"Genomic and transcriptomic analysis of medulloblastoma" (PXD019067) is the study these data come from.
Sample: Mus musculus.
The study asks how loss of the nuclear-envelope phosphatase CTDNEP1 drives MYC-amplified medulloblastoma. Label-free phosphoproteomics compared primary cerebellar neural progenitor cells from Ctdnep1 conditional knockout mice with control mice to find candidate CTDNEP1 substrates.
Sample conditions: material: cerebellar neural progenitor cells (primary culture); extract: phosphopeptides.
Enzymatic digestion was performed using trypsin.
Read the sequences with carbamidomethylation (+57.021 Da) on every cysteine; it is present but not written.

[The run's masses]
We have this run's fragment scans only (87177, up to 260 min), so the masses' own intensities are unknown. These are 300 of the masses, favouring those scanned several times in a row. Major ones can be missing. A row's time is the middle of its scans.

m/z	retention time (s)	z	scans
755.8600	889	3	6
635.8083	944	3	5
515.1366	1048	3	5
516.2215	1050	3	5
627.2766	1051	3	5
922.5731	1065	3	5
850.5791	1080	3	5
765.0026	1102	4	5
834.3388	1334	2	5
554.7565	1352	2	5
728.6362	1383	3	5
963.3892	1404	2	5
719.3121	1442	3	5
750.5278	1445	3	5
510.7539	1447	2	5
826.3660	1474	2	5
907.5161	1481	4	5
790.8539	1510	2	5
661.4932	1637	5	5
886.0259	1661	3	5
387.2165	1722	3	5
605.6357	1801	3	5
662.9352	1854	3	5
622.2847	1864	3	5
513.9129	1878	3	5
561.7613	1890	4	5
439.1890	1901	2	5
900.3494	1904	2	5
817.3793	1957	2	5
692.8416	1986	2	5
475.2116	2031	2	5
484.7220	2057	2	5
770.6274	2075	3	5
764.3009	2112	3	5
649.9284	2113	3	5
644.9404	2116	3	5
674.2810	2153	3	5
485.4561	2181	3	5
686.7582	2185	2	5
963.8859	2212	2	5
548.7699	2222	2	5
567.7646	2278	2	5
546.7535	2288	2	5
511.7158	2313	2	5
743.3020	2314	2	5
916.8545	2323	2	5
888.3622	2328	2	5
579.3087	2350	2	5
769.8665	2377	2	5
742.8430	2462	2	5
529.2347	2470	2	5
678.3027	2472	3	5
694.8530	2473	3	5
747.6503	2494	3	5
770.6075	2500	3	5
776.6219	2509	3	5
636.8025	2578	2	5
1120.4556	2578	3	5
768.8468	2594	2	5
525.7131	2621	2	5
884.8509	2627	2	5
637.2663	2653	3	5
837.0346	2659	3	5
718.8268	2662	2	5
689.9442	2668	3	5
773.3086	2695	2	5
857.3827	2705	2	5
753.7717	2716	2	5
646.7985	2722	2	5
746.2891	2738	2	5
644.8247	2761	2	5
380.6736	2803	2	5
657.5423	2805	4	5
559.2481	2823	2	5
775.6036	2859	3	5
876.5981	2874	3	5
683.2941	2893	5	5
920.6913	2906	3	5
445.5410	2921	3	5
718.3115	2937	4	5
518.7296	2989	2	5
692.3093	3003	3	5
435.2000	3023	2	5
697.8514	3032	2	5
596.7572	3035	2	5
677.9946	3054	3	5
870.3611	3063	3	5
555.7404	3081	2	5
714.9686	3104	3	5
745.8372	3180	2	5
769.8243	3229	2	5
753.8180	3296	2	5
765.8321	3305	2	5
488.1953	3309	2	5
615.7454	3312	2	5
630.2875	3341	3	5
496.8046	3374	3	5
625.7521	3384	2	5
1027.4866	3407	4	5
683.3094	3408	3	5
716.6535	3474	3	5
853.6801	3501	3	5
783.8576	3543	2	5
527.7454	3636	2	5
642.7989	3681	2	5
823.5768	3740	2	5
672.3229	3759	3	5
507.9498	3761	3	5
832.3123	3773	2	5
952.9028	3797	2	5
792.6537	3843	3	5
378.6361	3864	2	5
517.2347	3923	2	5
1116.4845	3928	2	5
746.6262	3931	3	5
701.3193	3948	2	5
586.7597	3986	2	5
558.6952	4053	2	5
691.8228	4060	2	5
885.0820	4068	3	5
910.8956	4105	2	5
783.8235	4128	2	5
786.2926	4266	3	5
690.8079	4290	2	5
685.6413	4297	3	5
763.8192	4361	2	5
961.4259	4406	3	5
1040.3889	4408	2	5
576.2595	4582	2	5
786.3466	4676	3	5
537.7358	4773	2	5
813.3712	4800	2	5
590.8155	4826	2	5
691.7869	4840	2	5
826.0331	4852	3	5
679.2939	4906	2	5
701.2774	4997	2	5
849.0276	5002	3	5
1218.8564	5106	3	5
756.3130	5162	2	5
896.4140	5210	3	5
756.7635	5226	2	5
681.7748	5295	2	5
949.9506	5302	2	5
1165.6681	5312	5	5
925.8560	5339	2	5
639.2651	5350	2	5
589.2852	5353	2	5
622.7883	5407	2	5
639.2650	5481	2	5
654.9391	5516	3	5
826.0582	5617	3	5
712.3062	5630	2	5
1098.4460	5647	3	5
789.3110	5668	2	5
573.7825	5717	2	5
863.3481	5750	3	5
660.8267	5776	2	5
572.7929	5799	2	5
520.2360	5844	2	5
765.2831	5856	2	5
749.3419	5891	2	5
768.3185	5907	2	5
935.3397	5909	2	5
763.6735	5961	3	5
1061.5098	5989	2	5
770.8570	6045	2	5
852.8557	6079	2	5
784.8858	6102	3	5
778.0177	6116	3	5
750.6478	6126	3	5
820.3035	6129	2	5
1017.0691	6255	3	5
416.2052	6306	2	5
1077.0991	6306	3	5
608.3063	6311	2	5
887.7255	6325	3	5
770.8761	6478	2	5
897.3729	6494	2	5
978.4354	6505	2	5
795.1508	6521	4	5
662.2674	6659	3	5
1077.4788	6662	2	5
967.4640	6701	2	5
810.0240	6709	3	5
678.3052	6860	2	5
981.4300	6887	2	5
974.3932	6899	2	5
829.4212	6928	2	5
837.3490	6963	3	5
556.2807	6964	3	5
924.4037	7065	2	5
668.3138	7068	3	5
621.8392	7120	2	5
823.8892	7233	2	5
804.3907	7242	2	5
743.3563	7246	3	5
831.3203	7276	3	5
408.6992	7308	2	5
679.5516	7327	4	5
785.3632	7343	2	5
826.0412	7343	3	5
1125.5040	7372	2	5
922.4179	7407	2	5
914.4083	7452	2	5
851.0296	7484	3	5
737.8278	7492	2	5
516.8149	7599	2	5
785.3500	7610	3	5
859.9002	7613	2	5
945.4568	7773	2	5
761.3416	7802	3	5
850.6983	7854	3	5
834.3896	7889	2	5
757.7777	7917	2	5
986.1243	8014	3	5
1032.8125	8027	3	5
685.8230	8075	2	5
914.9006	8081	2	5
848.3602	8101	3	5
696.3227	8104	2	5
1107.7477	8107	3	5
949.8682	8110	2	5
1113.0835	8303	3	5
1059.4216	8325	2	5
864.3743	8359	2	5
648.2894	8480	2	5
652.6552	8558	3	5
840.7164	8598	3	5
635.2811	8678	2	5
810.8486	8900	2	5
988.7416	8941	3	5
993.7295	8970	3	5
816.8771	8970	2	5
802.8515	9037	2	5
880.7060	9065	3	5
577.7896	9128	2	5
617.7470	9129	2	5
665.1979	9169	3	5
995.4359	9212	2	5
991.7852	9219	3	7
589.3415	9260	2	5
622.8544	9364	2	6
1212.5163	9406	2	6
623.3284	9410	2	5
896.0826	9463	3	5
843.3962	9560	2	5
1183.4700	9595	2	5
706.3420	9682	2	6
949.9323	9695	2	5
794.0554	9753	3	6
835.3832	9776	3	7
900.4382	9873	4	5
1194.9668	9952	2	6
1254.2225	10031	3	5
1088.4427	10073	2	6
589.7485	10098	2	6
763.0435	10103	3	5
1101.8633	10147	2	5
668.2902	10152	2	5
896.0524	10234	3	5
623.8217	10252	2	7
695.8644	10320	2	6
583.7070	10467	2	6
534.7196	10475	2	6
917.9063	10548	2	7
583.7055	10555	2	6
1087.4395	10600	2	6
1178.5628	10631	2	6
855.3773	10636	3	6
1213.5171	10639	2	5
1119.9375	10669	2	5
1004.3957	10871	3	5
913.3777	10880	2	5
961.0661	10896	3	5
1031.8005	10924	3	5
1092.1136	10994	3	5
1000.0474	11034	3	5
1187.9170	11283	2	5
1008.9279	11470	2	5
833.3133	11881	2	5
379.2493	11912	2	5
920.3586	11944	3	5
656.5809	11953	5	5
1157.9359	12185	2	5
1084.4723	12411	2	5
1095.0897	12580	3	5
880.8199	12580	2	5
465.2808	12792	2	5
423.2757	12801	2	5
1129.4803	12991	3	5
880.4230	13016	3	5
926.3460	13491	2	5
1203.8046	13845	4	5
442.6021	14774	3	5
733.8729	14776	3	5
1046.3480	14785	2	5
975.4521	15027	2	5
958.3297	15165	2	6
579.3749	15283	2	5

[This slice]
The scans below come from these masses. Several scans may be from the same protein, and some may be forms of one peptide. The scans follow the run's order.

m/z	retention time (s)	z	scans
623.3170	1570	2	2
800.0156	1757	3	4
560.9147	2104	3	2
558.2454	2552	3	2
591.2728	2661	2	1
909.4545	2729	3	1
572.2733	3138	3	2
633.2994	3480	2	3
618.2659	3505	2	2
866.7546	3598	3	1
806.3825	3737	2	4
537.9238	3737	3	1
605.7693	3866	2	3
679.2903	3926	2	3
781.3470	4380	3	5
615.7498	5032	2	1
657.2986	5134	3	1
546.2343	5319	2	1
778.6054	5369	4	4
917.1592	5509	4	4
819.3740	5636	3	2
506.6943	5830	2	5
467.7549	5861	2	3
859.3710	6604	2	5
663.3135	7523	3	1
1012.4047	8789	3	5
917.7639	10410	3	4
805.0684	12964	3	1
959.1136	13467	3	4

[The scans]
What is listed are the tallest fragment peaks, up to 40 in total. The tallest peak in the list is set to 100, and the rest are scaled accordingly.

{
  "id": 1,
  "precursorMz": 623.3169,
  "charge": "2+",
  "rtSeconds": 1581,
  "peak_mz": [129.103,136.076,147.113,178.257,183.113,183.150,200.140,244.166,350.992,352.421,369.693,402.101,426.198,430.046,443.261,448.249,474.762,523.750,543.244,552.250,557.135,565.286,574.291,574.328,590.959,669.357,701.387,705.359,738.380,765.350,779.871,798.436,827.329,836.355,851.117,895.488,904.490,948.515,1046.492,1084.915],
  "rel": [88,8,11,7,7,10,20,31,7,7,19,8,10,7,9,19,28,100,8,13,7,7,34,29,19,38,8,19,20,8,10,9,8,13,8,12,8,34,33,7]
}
What it could be:
1. AKPLS(ph)PEAQPK - high, 99%
From: RNA-binding protein 33 (Rbm33, Q9CXK9)
Peak identities: 129.103 y1-H2O | 147.113 y1 | 183.113 b2-NH3 | 200.140 b2 | 244.166 y2 | 369.693 y7-H3PO4^2+ | 426.198 int PEAQ | 443.261 y4 | 474.762 y9-H3PO4^2+ | 523.750 y9^2+ | 574.328 parent-H3PO4^2+ | 669.357 y6 | 738.380 y7-H3PO4 | 836.355 y7 | 904.490 b9-H3PO4 | 948.515 y9-H3PO4 | 1046.492 y9

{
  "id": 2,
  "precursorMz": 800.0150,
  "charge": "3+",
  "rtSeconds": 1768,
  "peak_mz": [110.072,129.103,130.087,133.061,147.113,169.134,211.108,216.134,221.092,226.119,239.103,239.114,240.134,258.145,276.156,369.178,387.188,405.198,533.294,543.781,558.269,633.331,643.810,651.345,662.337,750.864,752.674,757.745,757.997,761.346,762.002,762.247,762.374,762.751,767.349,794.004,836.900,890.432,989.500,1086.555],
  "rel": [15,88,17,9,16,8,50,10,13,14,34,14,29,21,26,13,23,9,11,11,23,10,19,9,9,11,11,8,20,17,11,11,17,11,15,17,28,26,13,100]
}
What it could be:
1. HTS(ph)CSSAGNDSKPVQEASNVSR - very low, 30%
2. HTSCS(ph)SAGNDSKPVQEASNVSR - very low, 30%
3. HTSCSS(ph)AGNDSKPVQEASNVSR - very low, 25%
Too few site-determining ions to place the modification firmly.
From: Stromal interaction molecule 2 (Stim2, P83093)
Peak identities (top candidate): 110.072 imm H | 239.114 b2 | 543.781 y10^2+ | 633.331 y6 | 651.345 y12^2+ | 762.374 y7 | 767.349 parent-H3PO4^3+ | 794.004 parent-H2O^3+ | 890.432 y8 | 989.500 y9 | 1086.555 y10

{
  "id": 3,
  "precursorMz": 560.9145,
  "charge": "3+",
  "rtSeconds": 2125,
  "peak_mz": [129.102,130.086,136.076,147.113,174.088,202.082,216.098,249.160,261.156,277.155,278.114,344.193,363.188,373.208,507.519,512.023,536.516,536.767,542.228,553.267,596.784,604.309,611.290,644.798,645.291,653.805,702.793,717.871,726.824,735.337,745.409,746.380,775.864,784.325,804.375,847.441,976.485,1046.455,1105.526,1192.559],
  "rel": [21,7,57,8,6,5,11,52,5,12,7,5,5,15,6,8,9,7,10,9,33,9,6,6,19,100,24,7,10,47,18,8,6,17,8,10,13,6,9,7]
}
What it could be:
1. LYNSEESRPYT(ph)NK - fairly high, 90%
2. LYNSEES(ph)RPYTNK - very low, 10%
Too few site-determining ions to place the modification firmly.
From: Cyclin-dependent kinase 12 (Cdk12, Q14AX6)
Peak identities (top candidate): 129.102 y1-H2O | 130.086 y1-NH3 | 136.076 imm Y | 147.113 y1 | 174.088 int NS-CO | 202.082 int NS | 249.160 a2 | 261.156 y2 | 277.155 b2 | 278.114 int YN | 344.193 y3-H3PO4 | 553.267 y9-H3PO4^2+ | 596.784 y10-H3PO4^2+ | 604.309 y5-H3PO4 | 653.805 y11-H3PO4^2+ | 702.793 y11^2+ | 735.337 y12-H3PO4^2+ | 784.325 y12^2+ | 847.441 y7-H3PO4 | 976.485 y8-H3PO4 | 1105.526 y9-H3PO4 | 1192.559 y10-H3PO4

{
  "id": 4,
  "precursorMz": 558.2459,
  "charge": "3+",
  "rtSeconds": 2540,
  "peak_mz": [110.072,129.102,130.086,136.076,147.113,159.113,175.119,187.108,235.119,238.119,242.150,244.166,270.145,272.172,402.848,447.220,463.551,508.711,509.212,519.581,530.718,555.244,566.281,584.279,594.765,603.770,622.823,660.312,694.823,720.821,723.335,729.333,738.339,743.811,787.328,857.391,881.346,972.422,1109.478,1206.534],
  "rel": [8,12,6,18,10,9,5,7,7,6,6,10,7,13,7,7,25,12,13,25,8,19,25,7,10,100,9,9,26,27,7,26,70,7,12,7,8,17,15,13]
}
What it could be:
1. VSS(ph)IPHDLCHNGEK - high, 99%
From: Stromal interaction molecule 2 (Stim2, P83093)
Peak identities: 110.072 imm H | 129.102 y1-H2O | 130.086 y1-NH3 | 147.113 y1 | 159.113 a2 | 187.108 b2 | 235.119 int PH | 447.220 y4 | 555.244 y9^2+ | 584.279 y5 | 594.765 y10-H2O^2+ | 603.770 y10^2+ | 660.312 y11^2+ | 694.823 y12-H3PO4^2+ | 738.339 y13-H3PO4^2+ | 743.811 y12^2+ | 787.328 y13^2+ | 857.391 y7 | 972.422 y8 | 1109.478 y9 | 1206.534 y10

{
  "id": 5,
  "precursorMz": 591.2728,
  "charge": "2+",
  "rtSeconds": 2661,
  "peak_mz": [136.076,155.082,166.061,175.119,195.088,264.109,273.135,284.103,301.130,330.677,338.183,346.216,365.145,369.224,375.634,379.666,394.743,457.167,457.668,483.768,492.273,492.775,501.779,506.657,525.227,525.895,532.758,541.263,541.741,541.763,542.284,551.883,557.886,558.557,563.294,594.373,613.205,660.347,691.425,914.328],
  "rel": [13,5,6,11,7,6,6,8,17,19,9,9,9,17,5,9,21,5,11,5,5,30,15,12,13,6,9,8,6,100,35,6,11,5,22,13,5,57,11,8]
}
What it could be:
1. (pyro)-QDS(ph)PPPKPPR - high, 99%
From: Tyrosine-protein phosphatase non-receptor type 12 (Ptpn12, P35831)
Peak identities: 175.119 y1 | 346.216 y6^2+ | 369.224 y3 | 394.743 y7^2+ | 542.284 parent-H3PO4^2+ | 594.373 y5 | 691.425 y6

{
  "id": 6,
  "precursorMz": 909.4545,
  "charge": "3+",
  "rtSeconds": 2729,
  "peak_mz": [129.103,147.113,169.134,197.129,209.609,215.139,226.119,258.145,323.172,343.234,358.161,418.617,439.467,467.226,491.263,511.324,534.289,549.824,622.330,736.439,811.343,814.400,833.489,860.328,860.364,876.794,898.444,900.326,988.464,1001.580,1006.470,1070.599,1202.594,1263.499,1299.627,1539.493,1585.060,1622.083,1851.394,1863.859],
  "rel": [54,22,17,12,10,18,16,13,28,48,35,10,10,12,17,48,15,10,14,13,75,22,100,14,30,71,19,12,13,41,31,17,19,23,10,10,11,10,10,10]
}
What it could be:
1. KETTSGTTAEPVKNNS(ph)PAPPQPAPVK - fairly high, 90%
From: Cyclin-dependent kinase 12 (Cdk12, Q14AX6)
Peak identities: 129.103 y1-H2O | 147.113 y1 | 169.134 int PV-CO | 197.129 int PV | 226.119 int PQ | 258.145 b2 | 323.172 int PPQ | 343.234 y3 | 491.263 int PAPPQ | 511.324 y5 | 736.439 y7 | 814.400 b16-H3PO4^2+ | 833.489 y8 | 876.794 parent-H3PO4^3+ | 898.444 b18-H3PO4^2+ | 988.464 b10-H2O | 1001.580 y10 | 1006.470 b10 | 1070.599 y11-H3PO4 | 1202.594 b12 | 1299.627 y25^2+

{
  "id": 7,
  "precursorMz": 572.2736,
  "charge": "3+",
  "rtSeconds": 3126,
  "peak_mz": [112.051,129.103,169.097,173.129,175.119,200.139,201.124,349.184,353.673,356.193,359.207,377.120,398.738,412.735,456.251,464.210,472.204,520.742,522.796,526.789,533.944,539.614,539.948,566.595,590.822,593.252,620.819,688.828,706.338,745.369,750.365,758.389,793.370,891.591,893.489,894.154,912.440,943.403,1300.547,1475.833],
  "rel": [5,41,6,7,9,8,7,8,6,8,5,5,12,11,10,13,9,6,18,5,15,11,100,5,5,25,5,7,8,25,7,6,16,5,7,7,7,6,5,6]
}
What it could be:
1. KIS(ph)RDELSLEDSSR - high, 99%
From: Stromal interaction molecule 2 (Stim2, P83093)
Peak identities: 175.119 y1 | 349.184 y3 | 353.673 y6^2+ | 356.193 b6-H3PO4^2+ | 412.735 b7-H3PO4^2+ | 456.251 b8-H3PO4^2+ | 464.210 y4 | 539.614 parent-H3PO4^3+ | 566.595 parent-NH3^3+ | 593.252 y5 | 706.338 y6 | 793.370 y7

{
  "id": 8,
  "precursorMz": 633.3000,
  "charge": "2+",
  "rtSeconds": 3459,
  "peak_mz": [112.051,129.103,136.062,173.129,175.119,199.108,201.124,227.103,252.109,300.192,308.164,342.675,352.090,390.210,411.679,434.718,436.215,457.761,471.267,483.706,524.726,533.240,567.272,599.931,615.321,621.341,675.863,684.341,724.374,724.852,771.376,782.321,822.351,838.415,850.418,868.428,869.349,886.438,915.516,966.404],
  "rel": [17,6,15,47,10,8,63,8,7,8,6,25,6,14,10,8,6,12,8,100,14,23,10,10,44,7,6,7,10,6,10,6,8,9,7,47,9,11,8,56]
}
What it could be:
1. SIVPSS(ph)PQSQR - high, 99%
From: Stromal interaction molecule 2 (Stim2, P83093)
Peak identities: 173.129 a2 | 175.119 y1 | 201.124 b2 | 300.192 b3 | 308.164 y5^2+ | 342.675 y6-H3PO4^2+ | 352.090 int PSS(ph) | 390.210 y3 | 434.718 y8-H3PO4^2+ | 483.706 y8^2+ | 524.726 y9-NH3^2+ | 533.240 y9^2+ | 615.321 y5 | 684.341 y6-H3PO4 | 771.376 y7-H3PO4 | 782.321 y6 | 868.428 y8-H3PO4 | 869.349 y7 | 966.404 y8

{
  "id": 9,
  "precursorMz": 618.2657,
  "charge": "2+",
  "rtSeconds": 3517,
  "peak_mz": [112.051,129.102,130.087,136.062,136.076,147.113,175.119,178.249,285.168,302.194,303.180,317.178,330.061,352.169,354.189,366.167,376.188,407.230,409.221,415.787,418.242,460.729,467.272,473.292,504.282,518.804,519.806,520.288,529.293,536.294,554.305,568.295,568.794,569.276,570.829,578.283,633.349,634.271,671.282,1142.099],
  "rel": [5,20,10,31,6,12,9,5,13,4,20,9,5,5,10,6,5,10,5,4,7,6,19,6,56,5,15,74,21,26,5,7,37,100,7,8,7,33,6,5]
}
What it could be:
1. RQS(ph)IS(ph)PPYK - high, 99%
From: Cyclin-dependent kinase 12 (Cdk12, Q14AX6)
Peak identities: 129.102 y1-H2O | 130.087 y1-NH3 | 136.076 imm Y | 147.113 y1 | 285.168 b2 | 354.189 b3-H3PO4 | 366.167 b6-H3PO4^2+ | 407.230 y3 | 467.272 b4-H3PO4 | 504.282 y4 | 569.276 parent-H3PO4^2+ | 634.271 b5-H3PO4 | 671.282 y5

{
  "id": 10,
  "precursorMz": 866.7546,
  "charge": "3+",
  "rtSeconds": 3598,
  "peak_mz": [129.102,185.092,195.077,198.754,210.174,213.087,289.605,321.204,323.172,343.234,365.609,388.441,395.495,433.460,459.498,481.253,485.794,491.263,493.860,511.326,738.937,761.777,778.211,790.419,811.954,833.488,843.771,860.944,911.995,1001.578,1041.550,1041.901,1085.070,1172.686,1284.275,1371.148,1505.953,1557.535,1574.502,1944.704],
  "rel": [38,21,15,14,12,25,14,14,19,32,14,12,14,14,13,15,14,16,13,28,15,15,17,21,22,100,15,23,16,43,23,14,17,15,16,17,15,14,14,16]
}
Against scan 6, the neutral mass is about 128.10 Da lighter. The peaks in common include that scan's y3, y5, y8 and y10.
What it could be:
1. ETTSGTTAEPVKNNS(ph)PAPPQPAPVK - fairly high, 90%
From: Cyclin-dependent kinase 12 (Cdk12, Q14AX6)
Peak identities: 129.102 y1-H2O | 213.087 b2-H2O | 323.172 int PPQ | 343.234 y3 | 491.263 int PAPPQ | 511.326 y5 | 811.954 y16-H3PO4^2+ | 833.488 y8 | 860.944 y16^2+ | 911.995 y18-H3PO4^2+ | 1001.578 y10 | 1041.550 y21-H3PO4^2+ | 1085.070 y22-H3PO4^2+

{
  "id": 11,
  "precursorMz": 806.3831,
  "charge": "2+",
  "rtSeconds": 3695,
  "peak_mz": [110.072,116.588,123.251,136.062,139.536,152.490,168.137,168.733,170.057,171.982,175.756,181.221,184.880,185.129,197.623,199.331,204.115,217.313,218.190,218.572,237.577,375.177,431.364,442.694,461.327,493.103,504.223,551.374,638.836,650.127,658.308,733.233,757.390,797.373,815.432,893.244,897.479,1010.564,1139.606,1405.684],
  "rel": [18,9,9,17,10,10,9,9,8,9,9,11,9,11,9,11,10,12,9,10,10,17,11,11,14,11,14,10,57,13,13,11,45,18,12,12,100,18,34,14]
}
What it could be:
1. S(ph)PAHELPPSQEALR - fairly high, 90%
From: SLIT-ROBO Rho GTPase-activating protein 2 (Srgap2, A0A087WNM1)
Peak identities: 110.072 imm H | 185.129 int AL | 375.177 b4-H3PO4 | 504.223 b5-H3PO4 | 638.836 y11^2+ | 757.390 parent-H3PO4^2+ | 797.373 parent-H2O^2+ | 897.479 y8 | 1010.564 y9 | 1139.606 y10

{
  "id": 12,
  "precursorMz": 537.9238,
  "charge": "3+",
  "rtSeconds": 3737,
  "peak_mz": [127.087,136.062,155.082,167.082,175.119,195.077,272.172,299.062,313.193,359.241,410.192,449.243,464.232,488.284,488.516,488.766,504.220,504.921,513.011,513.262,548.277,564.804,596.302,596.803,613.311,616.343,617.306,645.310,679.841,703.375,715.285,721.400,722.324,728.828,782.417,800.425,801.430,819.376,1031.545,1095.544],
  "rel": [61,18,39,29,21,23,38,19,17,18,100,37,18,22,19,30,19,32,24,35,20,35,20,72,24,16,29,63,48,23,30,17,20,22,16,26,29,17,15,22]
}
What it could be:
1. S(ph)PAHELPPSQEALR - high, 99%
From: SLIT-ROBO Rho GTPase-activating protein 2 (Srgap2, A0A087WNM1)
Peak identities: 167.082 b2-H3PO4 | 175.119 y1 | 359.241 y3 | 449.243 y8^2+ | 488.284 y4 | 504.220 b5-H3PO4 | 616.343 y5 | 617.306 b6-H3PO4 | 703.375 y6 | 715.285 b6 | 782.417 y7-H2O | 800.425 y7

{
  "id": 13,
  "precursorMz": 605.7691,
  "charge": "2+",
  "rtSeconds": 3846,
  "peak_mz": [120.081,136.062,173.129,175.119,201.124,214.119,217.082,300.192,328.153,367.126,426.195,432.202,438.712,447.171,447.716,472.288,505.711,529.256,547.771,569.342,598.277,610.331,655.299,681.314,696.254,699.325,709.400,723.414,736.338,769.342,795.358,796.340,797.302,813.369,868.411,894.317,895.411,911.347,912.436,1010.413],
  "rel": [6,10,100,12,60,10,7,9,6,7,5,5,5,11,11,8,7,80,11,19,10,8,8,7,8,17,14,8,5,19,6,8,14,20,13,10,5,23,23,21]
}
What it could be:
1. SIVNTS(ph)PPCR - high, 99%
From: RNA-binding protein 33 (Rbm33, Q9CXK9)
Peak identities: 173.129 a2 | 175.119 y1 | 201.124 b2 | 214.119 int VN | 300.192 b3 | 432.202 y3 | 447.171 y7-H2O^2+ | 505.711 y8^2+ | 529.256 y4 | 598.277 y5-H3PO4 | 696.254 y5 | 699.325 y6-H3PO4 | 797.302 y6 | 813.369 y7-H3PO4 | 894.317 y7-NH3 | 911.347 y7 | 912.436 y8-H3PO4 | 1010.413 y8

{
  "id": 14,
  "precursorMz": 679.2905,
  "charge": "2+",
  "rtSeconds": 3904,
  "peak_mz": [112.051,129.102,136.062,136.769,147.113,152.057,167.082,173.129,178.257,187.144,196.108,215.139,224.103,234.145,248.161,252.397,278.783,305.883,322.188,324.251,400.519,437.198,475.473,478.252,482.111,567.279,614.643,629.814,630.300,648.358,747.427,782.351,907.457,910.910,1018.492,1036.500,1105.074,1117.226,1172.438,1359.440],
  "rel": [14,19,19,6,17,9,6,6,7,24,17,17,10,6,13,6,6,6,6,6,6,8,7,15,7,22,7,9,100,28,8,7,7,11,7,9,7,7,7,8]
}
What it could be:
1. GS(ph)PECVGLTETK - high, 99%
From: Stromal interaction molecule 2 (Stim2, P83093)
Peak identities: 129.102 y1-H2O | 147.113 y1 | 187.144 int LT-CO | 215.139 int LT | 224.103 b3-H3PO4 | 248.161 y2 | 478.252 y4 | 567.279 y10^2+ | 630.300 parent-H3PO4^2+ | 648.358 y6 | 747.427 y7 | 782.351 b8-H3PO4 | 907.457 y8 | 1018.492 y9-H2O | 1036.500 y9

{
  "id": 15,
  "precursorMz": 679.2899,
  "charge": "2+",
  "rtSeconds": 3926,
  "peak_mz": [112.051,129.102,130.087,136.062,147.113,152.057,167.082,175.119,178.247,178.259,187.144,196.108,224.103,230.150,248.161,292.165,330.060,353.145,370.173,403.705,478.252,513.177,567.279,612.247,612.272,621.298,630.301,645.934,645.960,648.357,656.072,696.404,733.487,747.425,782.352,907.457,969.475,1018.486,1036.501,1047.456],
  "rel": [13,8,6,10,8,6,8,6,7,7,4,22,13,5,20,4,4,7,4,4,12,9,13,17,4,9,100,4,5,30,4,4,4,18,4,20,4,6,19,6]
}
Same precursor as scan 14 and at about the same time. Recurring here: scan 14's y1, y2, y4, y6, y7, y8, y9 and y10^2+.
What it could be:
1. GS(ph)PECVGLTETK - high, 99%
From: Stromal interaction molecule 2 (Stim2, P83093)
Peak identities: 129.102 y1-H2O | 130.087 y1-NH3 | 147.113 y1 | 224.103 b3-H3PO4 | 230.150 y2-H2O | 248.161 y2 | 353.145 b4-H3PO4 | 478.252 y4 | 513.177 b5-H3PO4 | 567.279 y10^2+ | 612.247 b6-H3PO4 | 630.301 parent-H3PO4^2+ | 648.357 y6 | 747.425 y7 | 782.352 b8-H3PO4 | 907.457 y8 | 1018.486 y9-H2O | 1036.501 y9

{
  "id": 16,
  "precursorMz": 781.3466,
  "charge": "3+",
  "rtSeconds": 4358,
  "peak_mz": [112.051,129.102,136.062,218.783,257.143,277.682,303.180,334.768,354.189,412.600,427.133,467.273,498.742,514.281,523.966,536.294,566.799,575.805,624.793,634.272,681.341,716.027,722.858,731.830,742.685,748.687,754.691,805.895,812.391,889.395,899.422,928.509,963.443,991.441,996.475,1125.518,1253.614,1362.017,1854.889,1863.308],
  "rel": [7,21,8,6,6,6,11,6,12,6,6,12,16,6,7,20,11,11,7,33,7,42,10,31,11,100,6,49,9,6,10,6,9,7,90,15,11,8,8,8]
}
What it could be:
1. RQS(ph)IS(ph)PPYKEPSAYQSSTR - fairly high, 90%
From: Cyclin-dependent kinase 12 (Cdk12, Q14AX6)
Peak identities: 354.189 b3-H3PO4 | 467.273 b4-H3PO4 | 498.742 y9^2+ | 624.793 b10-H3PO4^2+ | 634.272 b5-H3PO4 | 748.687 parent-H3PO4^3+ | 805.895 y14^2+ | 812.391 y7 | 889.395 y15^2+ | 899.422 y8 | 991.441 b8-H3PO4 | 996.475 y9 | 1125.518 y10 | 1253.614 y11

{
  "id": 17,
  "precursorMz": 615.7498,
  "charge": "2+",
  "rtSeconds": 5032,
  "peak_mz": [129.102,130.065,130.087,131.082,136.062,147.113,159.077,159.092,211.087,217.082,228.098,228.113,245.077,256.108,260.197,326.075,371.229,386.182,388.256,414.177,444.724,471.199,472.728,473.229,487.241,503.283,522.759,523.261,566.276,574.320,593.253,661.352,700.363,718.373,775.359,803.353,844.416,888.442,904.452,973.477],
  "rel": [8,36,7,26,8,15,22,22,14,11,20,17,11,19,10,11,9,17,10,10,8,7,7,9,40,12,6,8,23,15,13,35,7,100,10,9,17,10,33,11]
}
What it could be:
1. DELS(ph)LEDSSR - fairly high, 90%
From: Stromal interaction molecule 2 (Stim2, P83093)
Peak identities: 217.082 a2 | 245.077 b2 | 444.724 y8-H3PO4^2+ | 593.253 y5 | 775.359 y7-H3PO4 | 888.442 y8-H3PO4

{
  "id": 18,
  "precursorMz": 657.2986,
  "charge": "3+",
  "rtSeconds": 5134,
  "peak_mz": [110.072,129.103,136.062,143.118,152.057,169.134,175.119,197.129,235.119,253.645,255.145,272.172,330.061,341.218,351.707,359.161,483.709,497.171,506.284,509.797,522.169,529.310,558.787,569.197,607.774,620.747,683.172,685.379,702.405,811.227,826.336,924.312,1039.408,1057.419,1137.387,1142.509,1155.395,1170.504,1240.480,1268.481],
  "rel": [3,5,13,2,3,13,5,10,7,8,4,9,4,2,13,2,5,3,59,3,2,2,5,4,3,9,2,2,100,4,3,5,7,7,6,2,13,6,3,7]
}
What it could be:
1. S(ph)CSMHQLSSGIPVPHPR - medium, 65%
2. SCS(ph)MHQLSSGIPVPHPR - very low, 30%
Too few site-determining ions to place the modification firmly.
From: Stromal interaction molecule 2 (Stim2, P83093)
Peak identities (top candidate): 110.072 imm H | 169.134 int PV-CO | 175.119 y1 | 197.129 int PV | 235.119 int PH | 253.645 y4^2+ | 255.145 y2-NH3 | 272.172 y2 | 351.707 y6^2+ | 497.171 b8-H2O^2+ | 506.284 y4 | 569.197 b10-H2O^2+ | 683.172 b5 | 685.379 y6-NH3 | 702.405 y6 | 811.227 b6 | 826.336 b7-H3PO4 | 924.312 b7 | 1057.419 b10-H3PO4 | 1137.387 b10-H2O | 1155.395 b10 | 1170.504 b11-H3PO4 | 1240.480 a11 | 1268.481 b11

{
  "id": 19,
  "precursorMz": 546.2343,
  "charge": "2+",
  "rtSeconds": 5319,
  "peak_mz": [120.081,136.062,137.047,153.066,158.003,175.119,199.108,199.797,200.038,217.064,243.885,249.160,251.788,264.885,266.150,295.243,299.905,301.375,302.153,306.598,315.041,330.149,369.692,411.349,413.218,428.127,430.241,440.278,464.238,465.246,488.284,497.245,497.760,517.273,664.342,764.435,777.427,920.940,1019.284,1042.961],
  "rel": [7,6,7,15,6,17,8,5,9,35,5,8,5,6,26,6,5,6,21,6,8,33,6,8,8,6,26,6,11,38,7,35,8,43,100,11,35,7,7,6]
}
What it could be:
1. S(ph)M(ox)IFSPASR - high, 99%
From: Stromal interaction molecule 2 (Stim2, P83093)
Peak identities: 120.081 imm F | 175.119 y1 | 217.064 b2-H3PO4 | 315.041 b2 | 330.149 b3-H3PO4 | 413.218 y4-NH3 | 428.127 b3 | 430.241 y4 | 497.245 parent-H3PO4^2+ | 517.273 y5 | 664.342 y6 | 777.427 y7

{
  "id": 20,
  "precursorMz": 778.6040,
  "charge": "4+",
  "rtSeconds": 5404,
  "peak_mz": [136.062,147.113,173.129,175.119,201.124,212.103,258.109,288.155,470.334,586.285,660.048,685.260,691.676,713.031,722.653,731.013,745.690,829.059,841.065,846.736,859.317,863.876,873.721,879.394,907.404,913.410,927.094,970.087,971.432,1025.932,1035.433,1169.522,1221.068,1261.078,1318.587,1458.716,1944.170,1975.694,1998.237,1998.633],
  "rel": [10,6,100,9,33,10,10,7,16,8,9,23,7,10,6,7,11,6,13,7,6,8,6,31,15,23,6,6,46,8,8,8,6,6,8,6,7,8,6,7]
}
What it could be:
1. TVSSTPNSTAEEEAHDLTEHHNSS(ph)PLLK - low, 60%
2. TVSSTPNSTAEEEAHDLTEHHNS(ph)SPLLK - very low, 15%
3. TVSSTPNSTAEEEAHDLT(ph)EHHNSSPLLK - very low, 5%
Too few site-determining ions to place the modification firmly.
From: Tyrosine-protein phosphatase non-receptor type 12 (Ptpn12, P35831), if the peptide is right
Peak identities (top candidate): 147.113 y1 | 173.129 a2 | 201.124 b2 | 212.103 int PN | 288.155 b3 | 470.334 y4 | 722.653 y18^3+ | 879.394 y23^3+ | 1169.522 y20^2+ | 1221.068 y22-H3PO4^2+ | 1318.587 y23^2+

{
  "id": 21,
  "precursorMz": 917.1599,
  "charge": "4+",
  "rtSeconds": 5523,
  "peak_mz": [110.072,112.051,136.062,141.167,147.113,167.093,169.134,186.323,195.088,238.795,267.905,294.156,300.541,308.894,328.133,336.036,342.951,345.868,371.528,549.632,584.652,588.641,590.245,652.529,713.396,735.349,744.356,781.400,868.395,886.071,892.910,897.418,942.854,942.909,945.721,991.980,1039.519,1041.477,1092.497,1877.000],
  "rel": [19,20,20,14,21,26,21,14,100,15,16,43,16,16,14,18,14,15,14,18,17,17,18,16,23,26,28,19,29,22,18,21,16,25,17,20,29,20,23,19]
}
What it could be:
1. GHVTWSLHGPENATPVPDS(ph)PDGKS(ph)PDNHSQTLK - medium, 80%
2. GHVTWSLHGPENAT(ph)PVPDSPDGKS(ph)PDNHSQTLK - very low, 5%
Too few site-determining ions to place the modification firmly.
From: Tyrosine-protein phosphatase non-receptor type 12 (Ptpn12, P35831)
Peak identities (top candidate): 110.072 imm H | 147.113 y1 | 167.093 a2 | 195.088 b2 | 294.156 b3 | 713.396 y6 | 735.349 b14-H2O^2+ | 744.356 b14^2+ | 781.400 b7 | 942.909 y17-H3PO4^2+ | 1039.519 y9

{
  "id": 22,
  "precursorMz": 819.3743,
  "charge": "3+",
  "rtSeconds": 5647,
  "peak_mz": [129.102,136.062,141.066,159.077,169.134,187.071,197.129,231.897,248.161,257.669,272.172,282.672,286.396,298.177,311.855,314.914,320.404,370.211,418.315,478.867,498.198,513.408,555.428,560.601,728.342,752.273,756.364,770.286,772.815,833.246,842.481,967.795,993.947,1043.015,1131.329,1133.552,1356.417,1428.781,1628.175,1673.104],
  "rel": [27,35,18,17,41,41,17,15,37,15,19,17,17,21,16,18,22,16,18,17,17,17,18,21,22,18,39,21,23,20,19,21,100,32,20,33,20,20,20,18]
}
What it could be:
1. GESPVTADVSRGS(ph)PECVGLTETK - low, 50%
2. GESPVTADVS(ph)RGSPECVGLTETK - very low, 5%
Too few site-determining ions to place the modification firmly.
From: Stromal interaction molecule 2 (Stim2, P83093), if the peptide is right
Peak identities (top candidate): 129.102 y1-H2O | 159.077 a2 | 187.071 b2 | 248.161 y2 | 298.177 int PVT | 728.342 y20^3+ | 993.947 y18^2+ | 1043.015 y20-H3PO4^2+ | 1133.552 y10

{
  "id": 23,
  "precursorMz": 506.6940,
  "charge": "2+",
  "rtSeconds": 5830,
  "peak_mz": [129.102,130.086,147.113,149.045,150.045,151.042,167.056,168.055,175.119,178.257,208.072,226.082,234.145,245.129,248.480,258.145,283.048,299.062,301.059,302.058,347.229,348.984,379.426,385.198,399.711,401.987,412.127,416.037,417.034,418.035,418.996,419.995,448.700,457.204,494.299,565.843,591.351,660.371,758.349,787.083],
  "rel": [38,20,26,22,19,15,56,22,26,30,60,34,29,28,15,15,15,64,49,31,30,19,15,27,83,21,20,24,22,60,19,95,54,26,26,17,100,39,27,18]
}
What it could be:
1. S(ph)SS(ph)PFLSK - low, 50%
2. SS(ph)S(ph)PFLSK - low, 50%
Too few site-determining ions to place the modification firmly.
From: Cyclin-dependent kinase 12 (Cdk12, Q14AX6)
Peak identities (top candidate): 129.102 y1-H2O | 130.086 y1-NH3 | 147.113 y1 | 234.145 y2 | 347.229 y3 | 412.127 int S(ph)PF | 494.299 y4 | 591.351 y5 | 660.371 y6-H3PO4 | 758.349 y6

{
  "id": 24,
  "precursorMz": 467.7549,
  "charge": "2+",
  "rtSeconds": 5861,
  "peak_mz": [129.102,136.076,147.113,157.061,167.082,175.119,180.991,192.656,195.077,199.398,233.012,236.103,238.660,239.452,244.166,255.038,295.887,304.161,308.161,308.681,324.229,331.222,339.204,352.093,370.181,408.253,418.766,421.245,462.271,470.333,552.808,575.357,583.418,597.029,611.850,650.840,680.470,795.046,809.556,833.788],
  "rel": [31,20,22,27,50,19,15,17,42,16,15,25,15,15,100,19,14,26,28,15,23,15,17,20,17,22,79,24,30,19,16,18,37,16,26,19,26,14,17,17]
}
What it could be:
1. SS(ph)PIILPK - medium, 70%
2. S(ph)SPIILPK - very low, 30%
Too few site-determining ions to place the modification firmly.
From: Cyclin-dependent kinase 12 (Cdk12, Q14AX6)
Peak identities (top candidate): 129.102 y1-H2O | 147.113 y1 | 157.061 b2-H3PO4 | 244.166 y2 | 255.038 b2 | 324.229 int PII | 352.093 b3 | 418.766 parent-H3PO4^2+ | 470.333 y4 | 583.418 y5 | 680.470 y6

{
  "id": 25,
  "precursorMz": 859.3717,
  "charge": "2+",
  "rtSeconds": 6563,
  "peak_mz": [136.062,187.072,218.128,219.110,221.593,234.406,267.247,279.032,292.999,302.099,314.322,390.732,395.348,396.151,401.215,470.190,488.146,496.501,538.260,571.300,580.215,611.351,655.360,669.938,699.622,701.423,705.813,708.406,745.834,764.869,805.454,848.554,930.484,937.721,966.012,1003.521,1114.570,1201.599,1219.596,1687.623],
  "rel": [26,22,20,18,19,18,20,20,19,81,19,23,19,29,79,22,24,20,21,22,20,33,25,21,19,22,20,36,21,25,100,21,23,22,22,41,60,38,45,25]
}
What it could be:
1. DADVSEES(ph)PPPLPER - fairly high, 95%
From: Tyrosine-protein phosphatase non-receptor type 12 (Ptpn12, P35831)
Peak identities: 187.072 b2 | 302.099 b3 | 401.215 y3 | 470.190 b5-H2O | 611.351 y5 | 708.406 y6 | 805.454 y7 | 1003.521 y9-H3PO4 | 1219.596 y11-H3PO4

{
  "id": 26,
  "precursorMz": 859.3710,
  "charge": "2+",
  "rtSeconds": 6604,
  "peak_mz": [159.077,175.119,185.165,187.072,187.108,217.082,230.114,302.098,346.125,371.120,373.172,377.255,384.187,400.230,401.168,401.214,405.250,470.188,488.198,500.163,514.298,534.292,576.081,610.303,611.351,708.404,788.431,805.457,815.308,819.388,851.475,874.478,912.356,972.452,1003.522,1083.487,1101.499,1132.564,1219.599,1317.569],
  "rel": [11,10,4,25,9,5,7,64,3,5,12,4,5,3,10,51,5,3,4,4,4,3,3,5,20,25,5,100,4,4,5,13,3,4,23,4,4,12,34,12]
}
The same precursor as scan 25. Recurring here: scan 25's b2, b3, y3, y5, y6 and y7.
What it could be:
1. DADVSEES(ph)PPPLPER - high, 99%
From: Tyrosine-protein phosphatase non-receptor type 12 (Ptpn12, P35831)
Peak identities: 159.077 a2 | 175.119 y1 | 187.072 b2 | 187.108 int VS | 217.082 int SE | 302.098 b3 | 346.125 int SEE | 373.172 a4 | 384.187 y3-NH3 | 401.168 b4 | 401.214 y3 | 405.250 int PPPL | 470.188 b5-H2O | 488.198 b5 | 514.298 y4 | 534.292 int PPLPE | 610.303 y11-H3PO4^2+ | 611.351 y5 | 708.404 y6 | 788.431 y7-NH3 | 805.457 y7 | 815.308 b8-H3PO4 | 874.478 y8-H3PO4 | 912.356 b9-H3PO4 | 972.452 y8 | 1003.522 y9-H3PO4 | 1083.487 y9-H2O | 1101.499 y9 | 1132.564 y10-H3PO4 | 1219.599 y11-H3PO4 | 1317.569 y11

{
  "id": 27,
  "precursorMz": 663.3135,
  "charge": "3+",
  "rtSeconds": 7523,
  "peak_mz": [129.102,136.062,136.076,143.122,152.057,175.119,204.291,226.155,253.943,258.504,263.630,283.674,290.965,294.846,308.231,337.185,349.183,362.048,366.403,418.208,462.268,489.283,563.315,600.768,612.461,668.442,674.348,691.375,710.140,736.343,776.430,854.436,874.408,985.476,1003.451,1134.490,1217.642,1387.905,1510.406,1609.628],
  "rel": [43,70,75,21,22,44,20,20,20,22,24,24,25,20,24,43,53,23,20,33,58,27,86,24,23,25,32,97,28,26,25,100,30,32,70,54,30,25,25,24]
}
What it could be:
1. KPS(ph)PPSSLEMYQTLSSR - fairly high, 85%
2. KPSPPS(ph)SLEMYQTLSSR - very low, 10%
Too few site-determining ions to place the modification firmly.
From: Stromal interaction molecule 2 (Stim2, P83093)
Peak identities (top candidate): 136.076 imm Y | 175.119 y1 | 226.155 b2 | 337.185 y6-H2O^2+ | 349.183 y3 | 462.268 y4 | 489.283 b5-H3PO4 | 563.315 y5 | 674.348 y6-NH3 | 691.375 y6 | 776.430 b8-H3PO4 | 854.436 y7 | 874.408 b8 | 985.476 y8 | 1003.451 b9 | 1134.490 b10

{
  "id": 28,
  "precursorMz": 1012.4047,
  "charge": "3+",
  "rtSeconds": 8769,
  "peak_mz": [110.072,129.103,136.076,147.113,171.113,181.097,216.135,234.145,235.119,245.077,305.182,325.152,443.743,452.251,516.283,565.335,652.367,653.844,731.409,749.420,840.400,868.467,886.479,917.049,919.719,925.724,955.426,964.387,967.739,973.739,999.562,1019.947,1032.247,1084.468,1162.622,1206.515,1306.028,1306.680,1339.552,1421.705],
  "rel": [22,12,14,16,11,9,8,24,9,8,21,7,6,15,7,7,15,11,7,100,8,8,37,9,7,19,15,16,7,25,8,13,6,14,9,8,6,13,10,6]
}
What it could be:
1. SGPTS(ph)DNEEEDDEEDGSYLHPSLFASK - low, 50%
2. SGPT(ph)SDNEEEDDEEDGSYLHPSLFASK - low, 40%
3. S(ph)GPTSDNEEEDDEEDGSYLHPSLFASK - very low, 10%
Too few site-determining ions to place the modification firmly.
From: Splicing factor, suppressor of white-apricot homolog (Sfswap, Q3USH5)
Peak identities (top candidate): 110.072 imm H | 129.103 y1-H2O | 136.076 imm Y | 147.113 y1 | 216.135 y2-H2O | 234.145 y2 | 235.119 int HP | 245.077 int ED | 305.182 y3 | 325.152 b4-H2O | 443.743 y8^2+ | 452.251 y4 | 516.283 int PSLFA | 565.335 y5 | 652.367 y6 | 653.844 y12^2+ | 731.409 y7-H2O | 749.420 y7 | 840.400 y15^2+ | 868.467 y8-H2O | 886.479 y8 | 955.426 y17^2+ | 964.387 y25^3+ | 999.562 y9 | 1019.947 y18^2+ | 1084.468 y19^2+ | 1162.622 y10 | 1306.680 y12 | 1421.705 y13

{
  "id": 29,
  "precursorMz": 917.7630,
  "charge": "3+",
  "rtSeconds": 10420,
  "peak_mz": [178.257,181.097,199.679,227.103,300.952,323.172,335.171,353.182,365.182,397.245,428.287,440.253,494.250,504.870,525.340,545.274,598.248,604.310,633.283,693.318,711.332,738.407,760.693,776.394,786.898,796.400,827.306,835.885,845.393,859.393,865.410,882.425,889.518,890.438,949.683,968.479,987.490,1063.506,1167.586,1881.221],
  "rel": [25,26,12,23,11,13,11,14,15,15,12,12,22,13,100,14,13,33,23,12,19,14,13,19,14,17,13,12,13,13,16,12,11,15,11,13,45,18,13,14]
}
What it could be:
1. LGEQGPEPGPTPPQTPT(ph)PPST(ph)PPLAK - low, 50%
2. LGEQGPEPGPTPPQTPT(ph)PPS(ph)TPPLAK - very low, 25%
3. LGEQGPEPGPTPPQT(ph)PTPPST(ph)PPLAK - very low, 10%
Too few site-determining ions to place the modification firmly.
From: Rho GTPase-activating protein 17 (Arhgap17, Q3UIA2)
Peak identities (top candidate): 227.103 int PE | 323.172 int PPQ | 353.182 int PGPT | 428.287 y4 | 494.250 y9^2+ | 525.340 y5 | 633.283 y11^2+ | 693.318 b7-H2O | 711.332 b7 | 835.885 y15-H2O^2+ | 865.410 b9 | 889.518 y9-H3PO4 | 890.438 y8 | 987.490 y9 | 1063.506 b11 | 1167.586 y11-H3PO4

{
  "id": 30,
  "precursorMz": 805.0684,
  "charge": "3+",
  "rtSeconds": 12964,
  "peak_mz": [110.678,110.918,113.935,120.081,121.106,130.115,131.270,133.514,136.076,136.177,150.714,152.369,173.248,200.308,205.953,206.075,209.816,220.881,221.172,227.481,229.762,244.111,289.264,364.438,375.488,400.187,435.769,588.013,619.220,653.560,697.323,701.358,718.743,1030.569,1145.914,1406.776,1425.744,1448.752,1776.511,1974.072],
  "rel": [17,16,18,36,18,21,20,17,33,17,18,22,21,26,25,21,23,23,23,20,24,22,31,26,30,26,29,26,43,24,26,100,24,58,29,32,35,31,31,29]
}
What it could be: none found

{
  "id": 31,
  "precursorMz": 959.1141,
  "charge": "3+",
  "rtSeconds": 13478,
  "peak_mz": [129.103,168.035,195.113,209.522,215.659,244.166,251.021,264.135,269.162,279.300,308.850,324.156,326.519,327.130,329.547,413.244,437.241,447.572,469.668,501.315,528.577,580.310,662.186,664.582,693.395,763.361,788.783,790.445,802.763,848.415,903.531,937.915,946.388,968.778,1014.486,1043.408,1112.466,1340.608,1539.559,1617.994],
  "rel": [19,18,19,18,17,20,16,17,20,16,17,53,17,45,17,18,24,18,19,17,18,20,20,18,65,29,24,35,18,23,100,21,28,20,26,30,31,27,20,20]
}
What it could be:
1. HLLTDLPLPPELPGGDPS(ph)PPDS(ph)PEPK - fairly high, 90%
From: Cyclin-dependent kinase 12 (Cdk12, Q14AX6)
Peak identities: 129.103 y1-H2O | 244.166 y2 | 324.156 int PPE | 327.130 int PGGD | 437.241 int LPPE | 580.310 b5 | 693.395 b6 | 790.445 b7 | 848.415 y8-H3PO4 | 903.531 b8 | 937.915 y18-H3PO4^2+ | 946.388 y8 | 1112.466 y10-H3PO4

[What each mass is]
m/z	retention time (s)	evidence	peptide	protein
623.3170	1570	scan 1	AKPLS(ph)PEAQPK	Rbm33
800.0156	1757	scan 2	HTS(ph)CSSAGNDSKPVQEASNVSR (site uncertain)	Stim2
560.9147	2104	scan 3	LYNSEESRPYT(ph)NK (site uncertain)	Cdk12
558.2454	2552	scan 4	VSS(ph)IPHDLCHNGEK	Stim2
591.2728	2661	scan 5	(pyro)-QDS(ph)PPPKPPR	Ptpn12
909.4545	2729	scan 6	KETTSGTTAEPVKNNS(ph)PAPPQPAPVK	Cdk12
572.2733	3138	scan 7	KIS(ph)RDELSLEDSSR	Stim2
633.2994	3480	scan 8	SIVPSS(ph)PQSQR	Stim2
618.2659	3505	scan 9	RQS(ph)IS(ph)PPYK	Cdk12
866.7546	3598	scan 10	ETTSGTTAEPVKNNS(ph)PAPPQPAPVK	Cdk12
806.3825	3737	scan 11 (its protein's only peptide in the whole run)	S(ph)PAHELPPSQEALR	Srgap2 (rests on one peptide)
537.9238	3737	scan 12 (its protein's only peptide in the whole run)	S(ph)PAHELPPSQEALR	Srgap2 (rests on one peptide)
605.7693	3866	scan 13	SIVNTS(ph)PPCR	Rbm33
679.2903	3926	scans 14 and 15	GS(ph)PECVGLTETK	Stim2
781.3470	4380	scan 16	RQS(ph)IS(ph)PPYKEPSAYQSSTR	Cdk12
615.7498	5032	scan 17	DELS(ph)LEDSSR	Stim2
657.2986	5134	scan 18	S(ph)CSMHQLSSGIPVPHPR (site uncertain)	Stim2
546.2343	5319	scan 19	S(ph)M(ox)IFSPASR	Stim2
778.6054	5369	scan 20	TVSSTPNSTAEEEAHDLTEHHNSS(ph)PLLK (uncertain)	Ptpn12, if the peptide is right
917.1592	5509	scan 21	GHVTWSLHGPENATPVPDS(ph)PDGKS(ph)PDNHSQTLK (site uncertain)	Ptpn12
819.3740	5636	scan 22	GESPVTADVSRGS(ph)PECVGLTETK (uncertain)	Stim2, if the peptide is right
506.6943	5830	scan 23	S(ph)SS(ph)PFLSK (site uncertain)	Cdk12
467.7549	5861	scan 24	SS(ph)PIILPK (site uncertain)	Cdk12
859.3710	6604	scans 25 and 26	DADVSEES(ph)PPPLPER	Ptpn12
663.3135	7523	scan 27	KPS(ph)PPSSLEMYQTLSSR (site uncertain)	Stim2
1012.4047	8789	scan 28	SGPTS(ph)DNEEEDDEEDGSYLHPSLFASK (site uncertain)	Sfswap
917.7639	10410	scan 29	LGEQGPEPGPTPPQTPT(ph)PPST(ph)PPLAK (site uncertain)	Arhgap17
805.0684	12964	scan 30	unlabelled	-
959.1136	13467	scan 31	HLLTDLPLPPELPGGDPS(ph)PPDS(ph)PEPK	Cdk12

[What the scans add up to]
- Scans 1 and 13: 2 peptides of RNA-binding protein 33 (Rbm33, Q9CXK9). These scans cover residues 787-796 and 812-822 of its 1231 residues.
- Scans 2, 4, 7, 8, 14, 15, 17, 18, 19 and 27: 9 peptides of Stromal interaction molecule 2 (Stim2, P83093). These scans cover residues 518-528, 607-637, 649-669 and 678-730 of its 746 residues. Scan 22 may belong here too.
- Scans 3, 6, 9, 10, 16, 23, 24 and 31: 8 peptides of Cyclin-dependent kinase 12 (Cdk12, Q14AX6). These scans cover residues 271-289, 331-338, 421-428, 660-685, 879-891 and 1064-1089 of its 1484 residues.
- Scans 5, 21, 25 and 26: 3 peptides of Tyrosine-protein phosphatase non-receptor type 12 (Ptpn12, P35831). These scans cover residues 329-338, 532-564 and 666-680 of its 775 residues. Scan 20 may belong here too.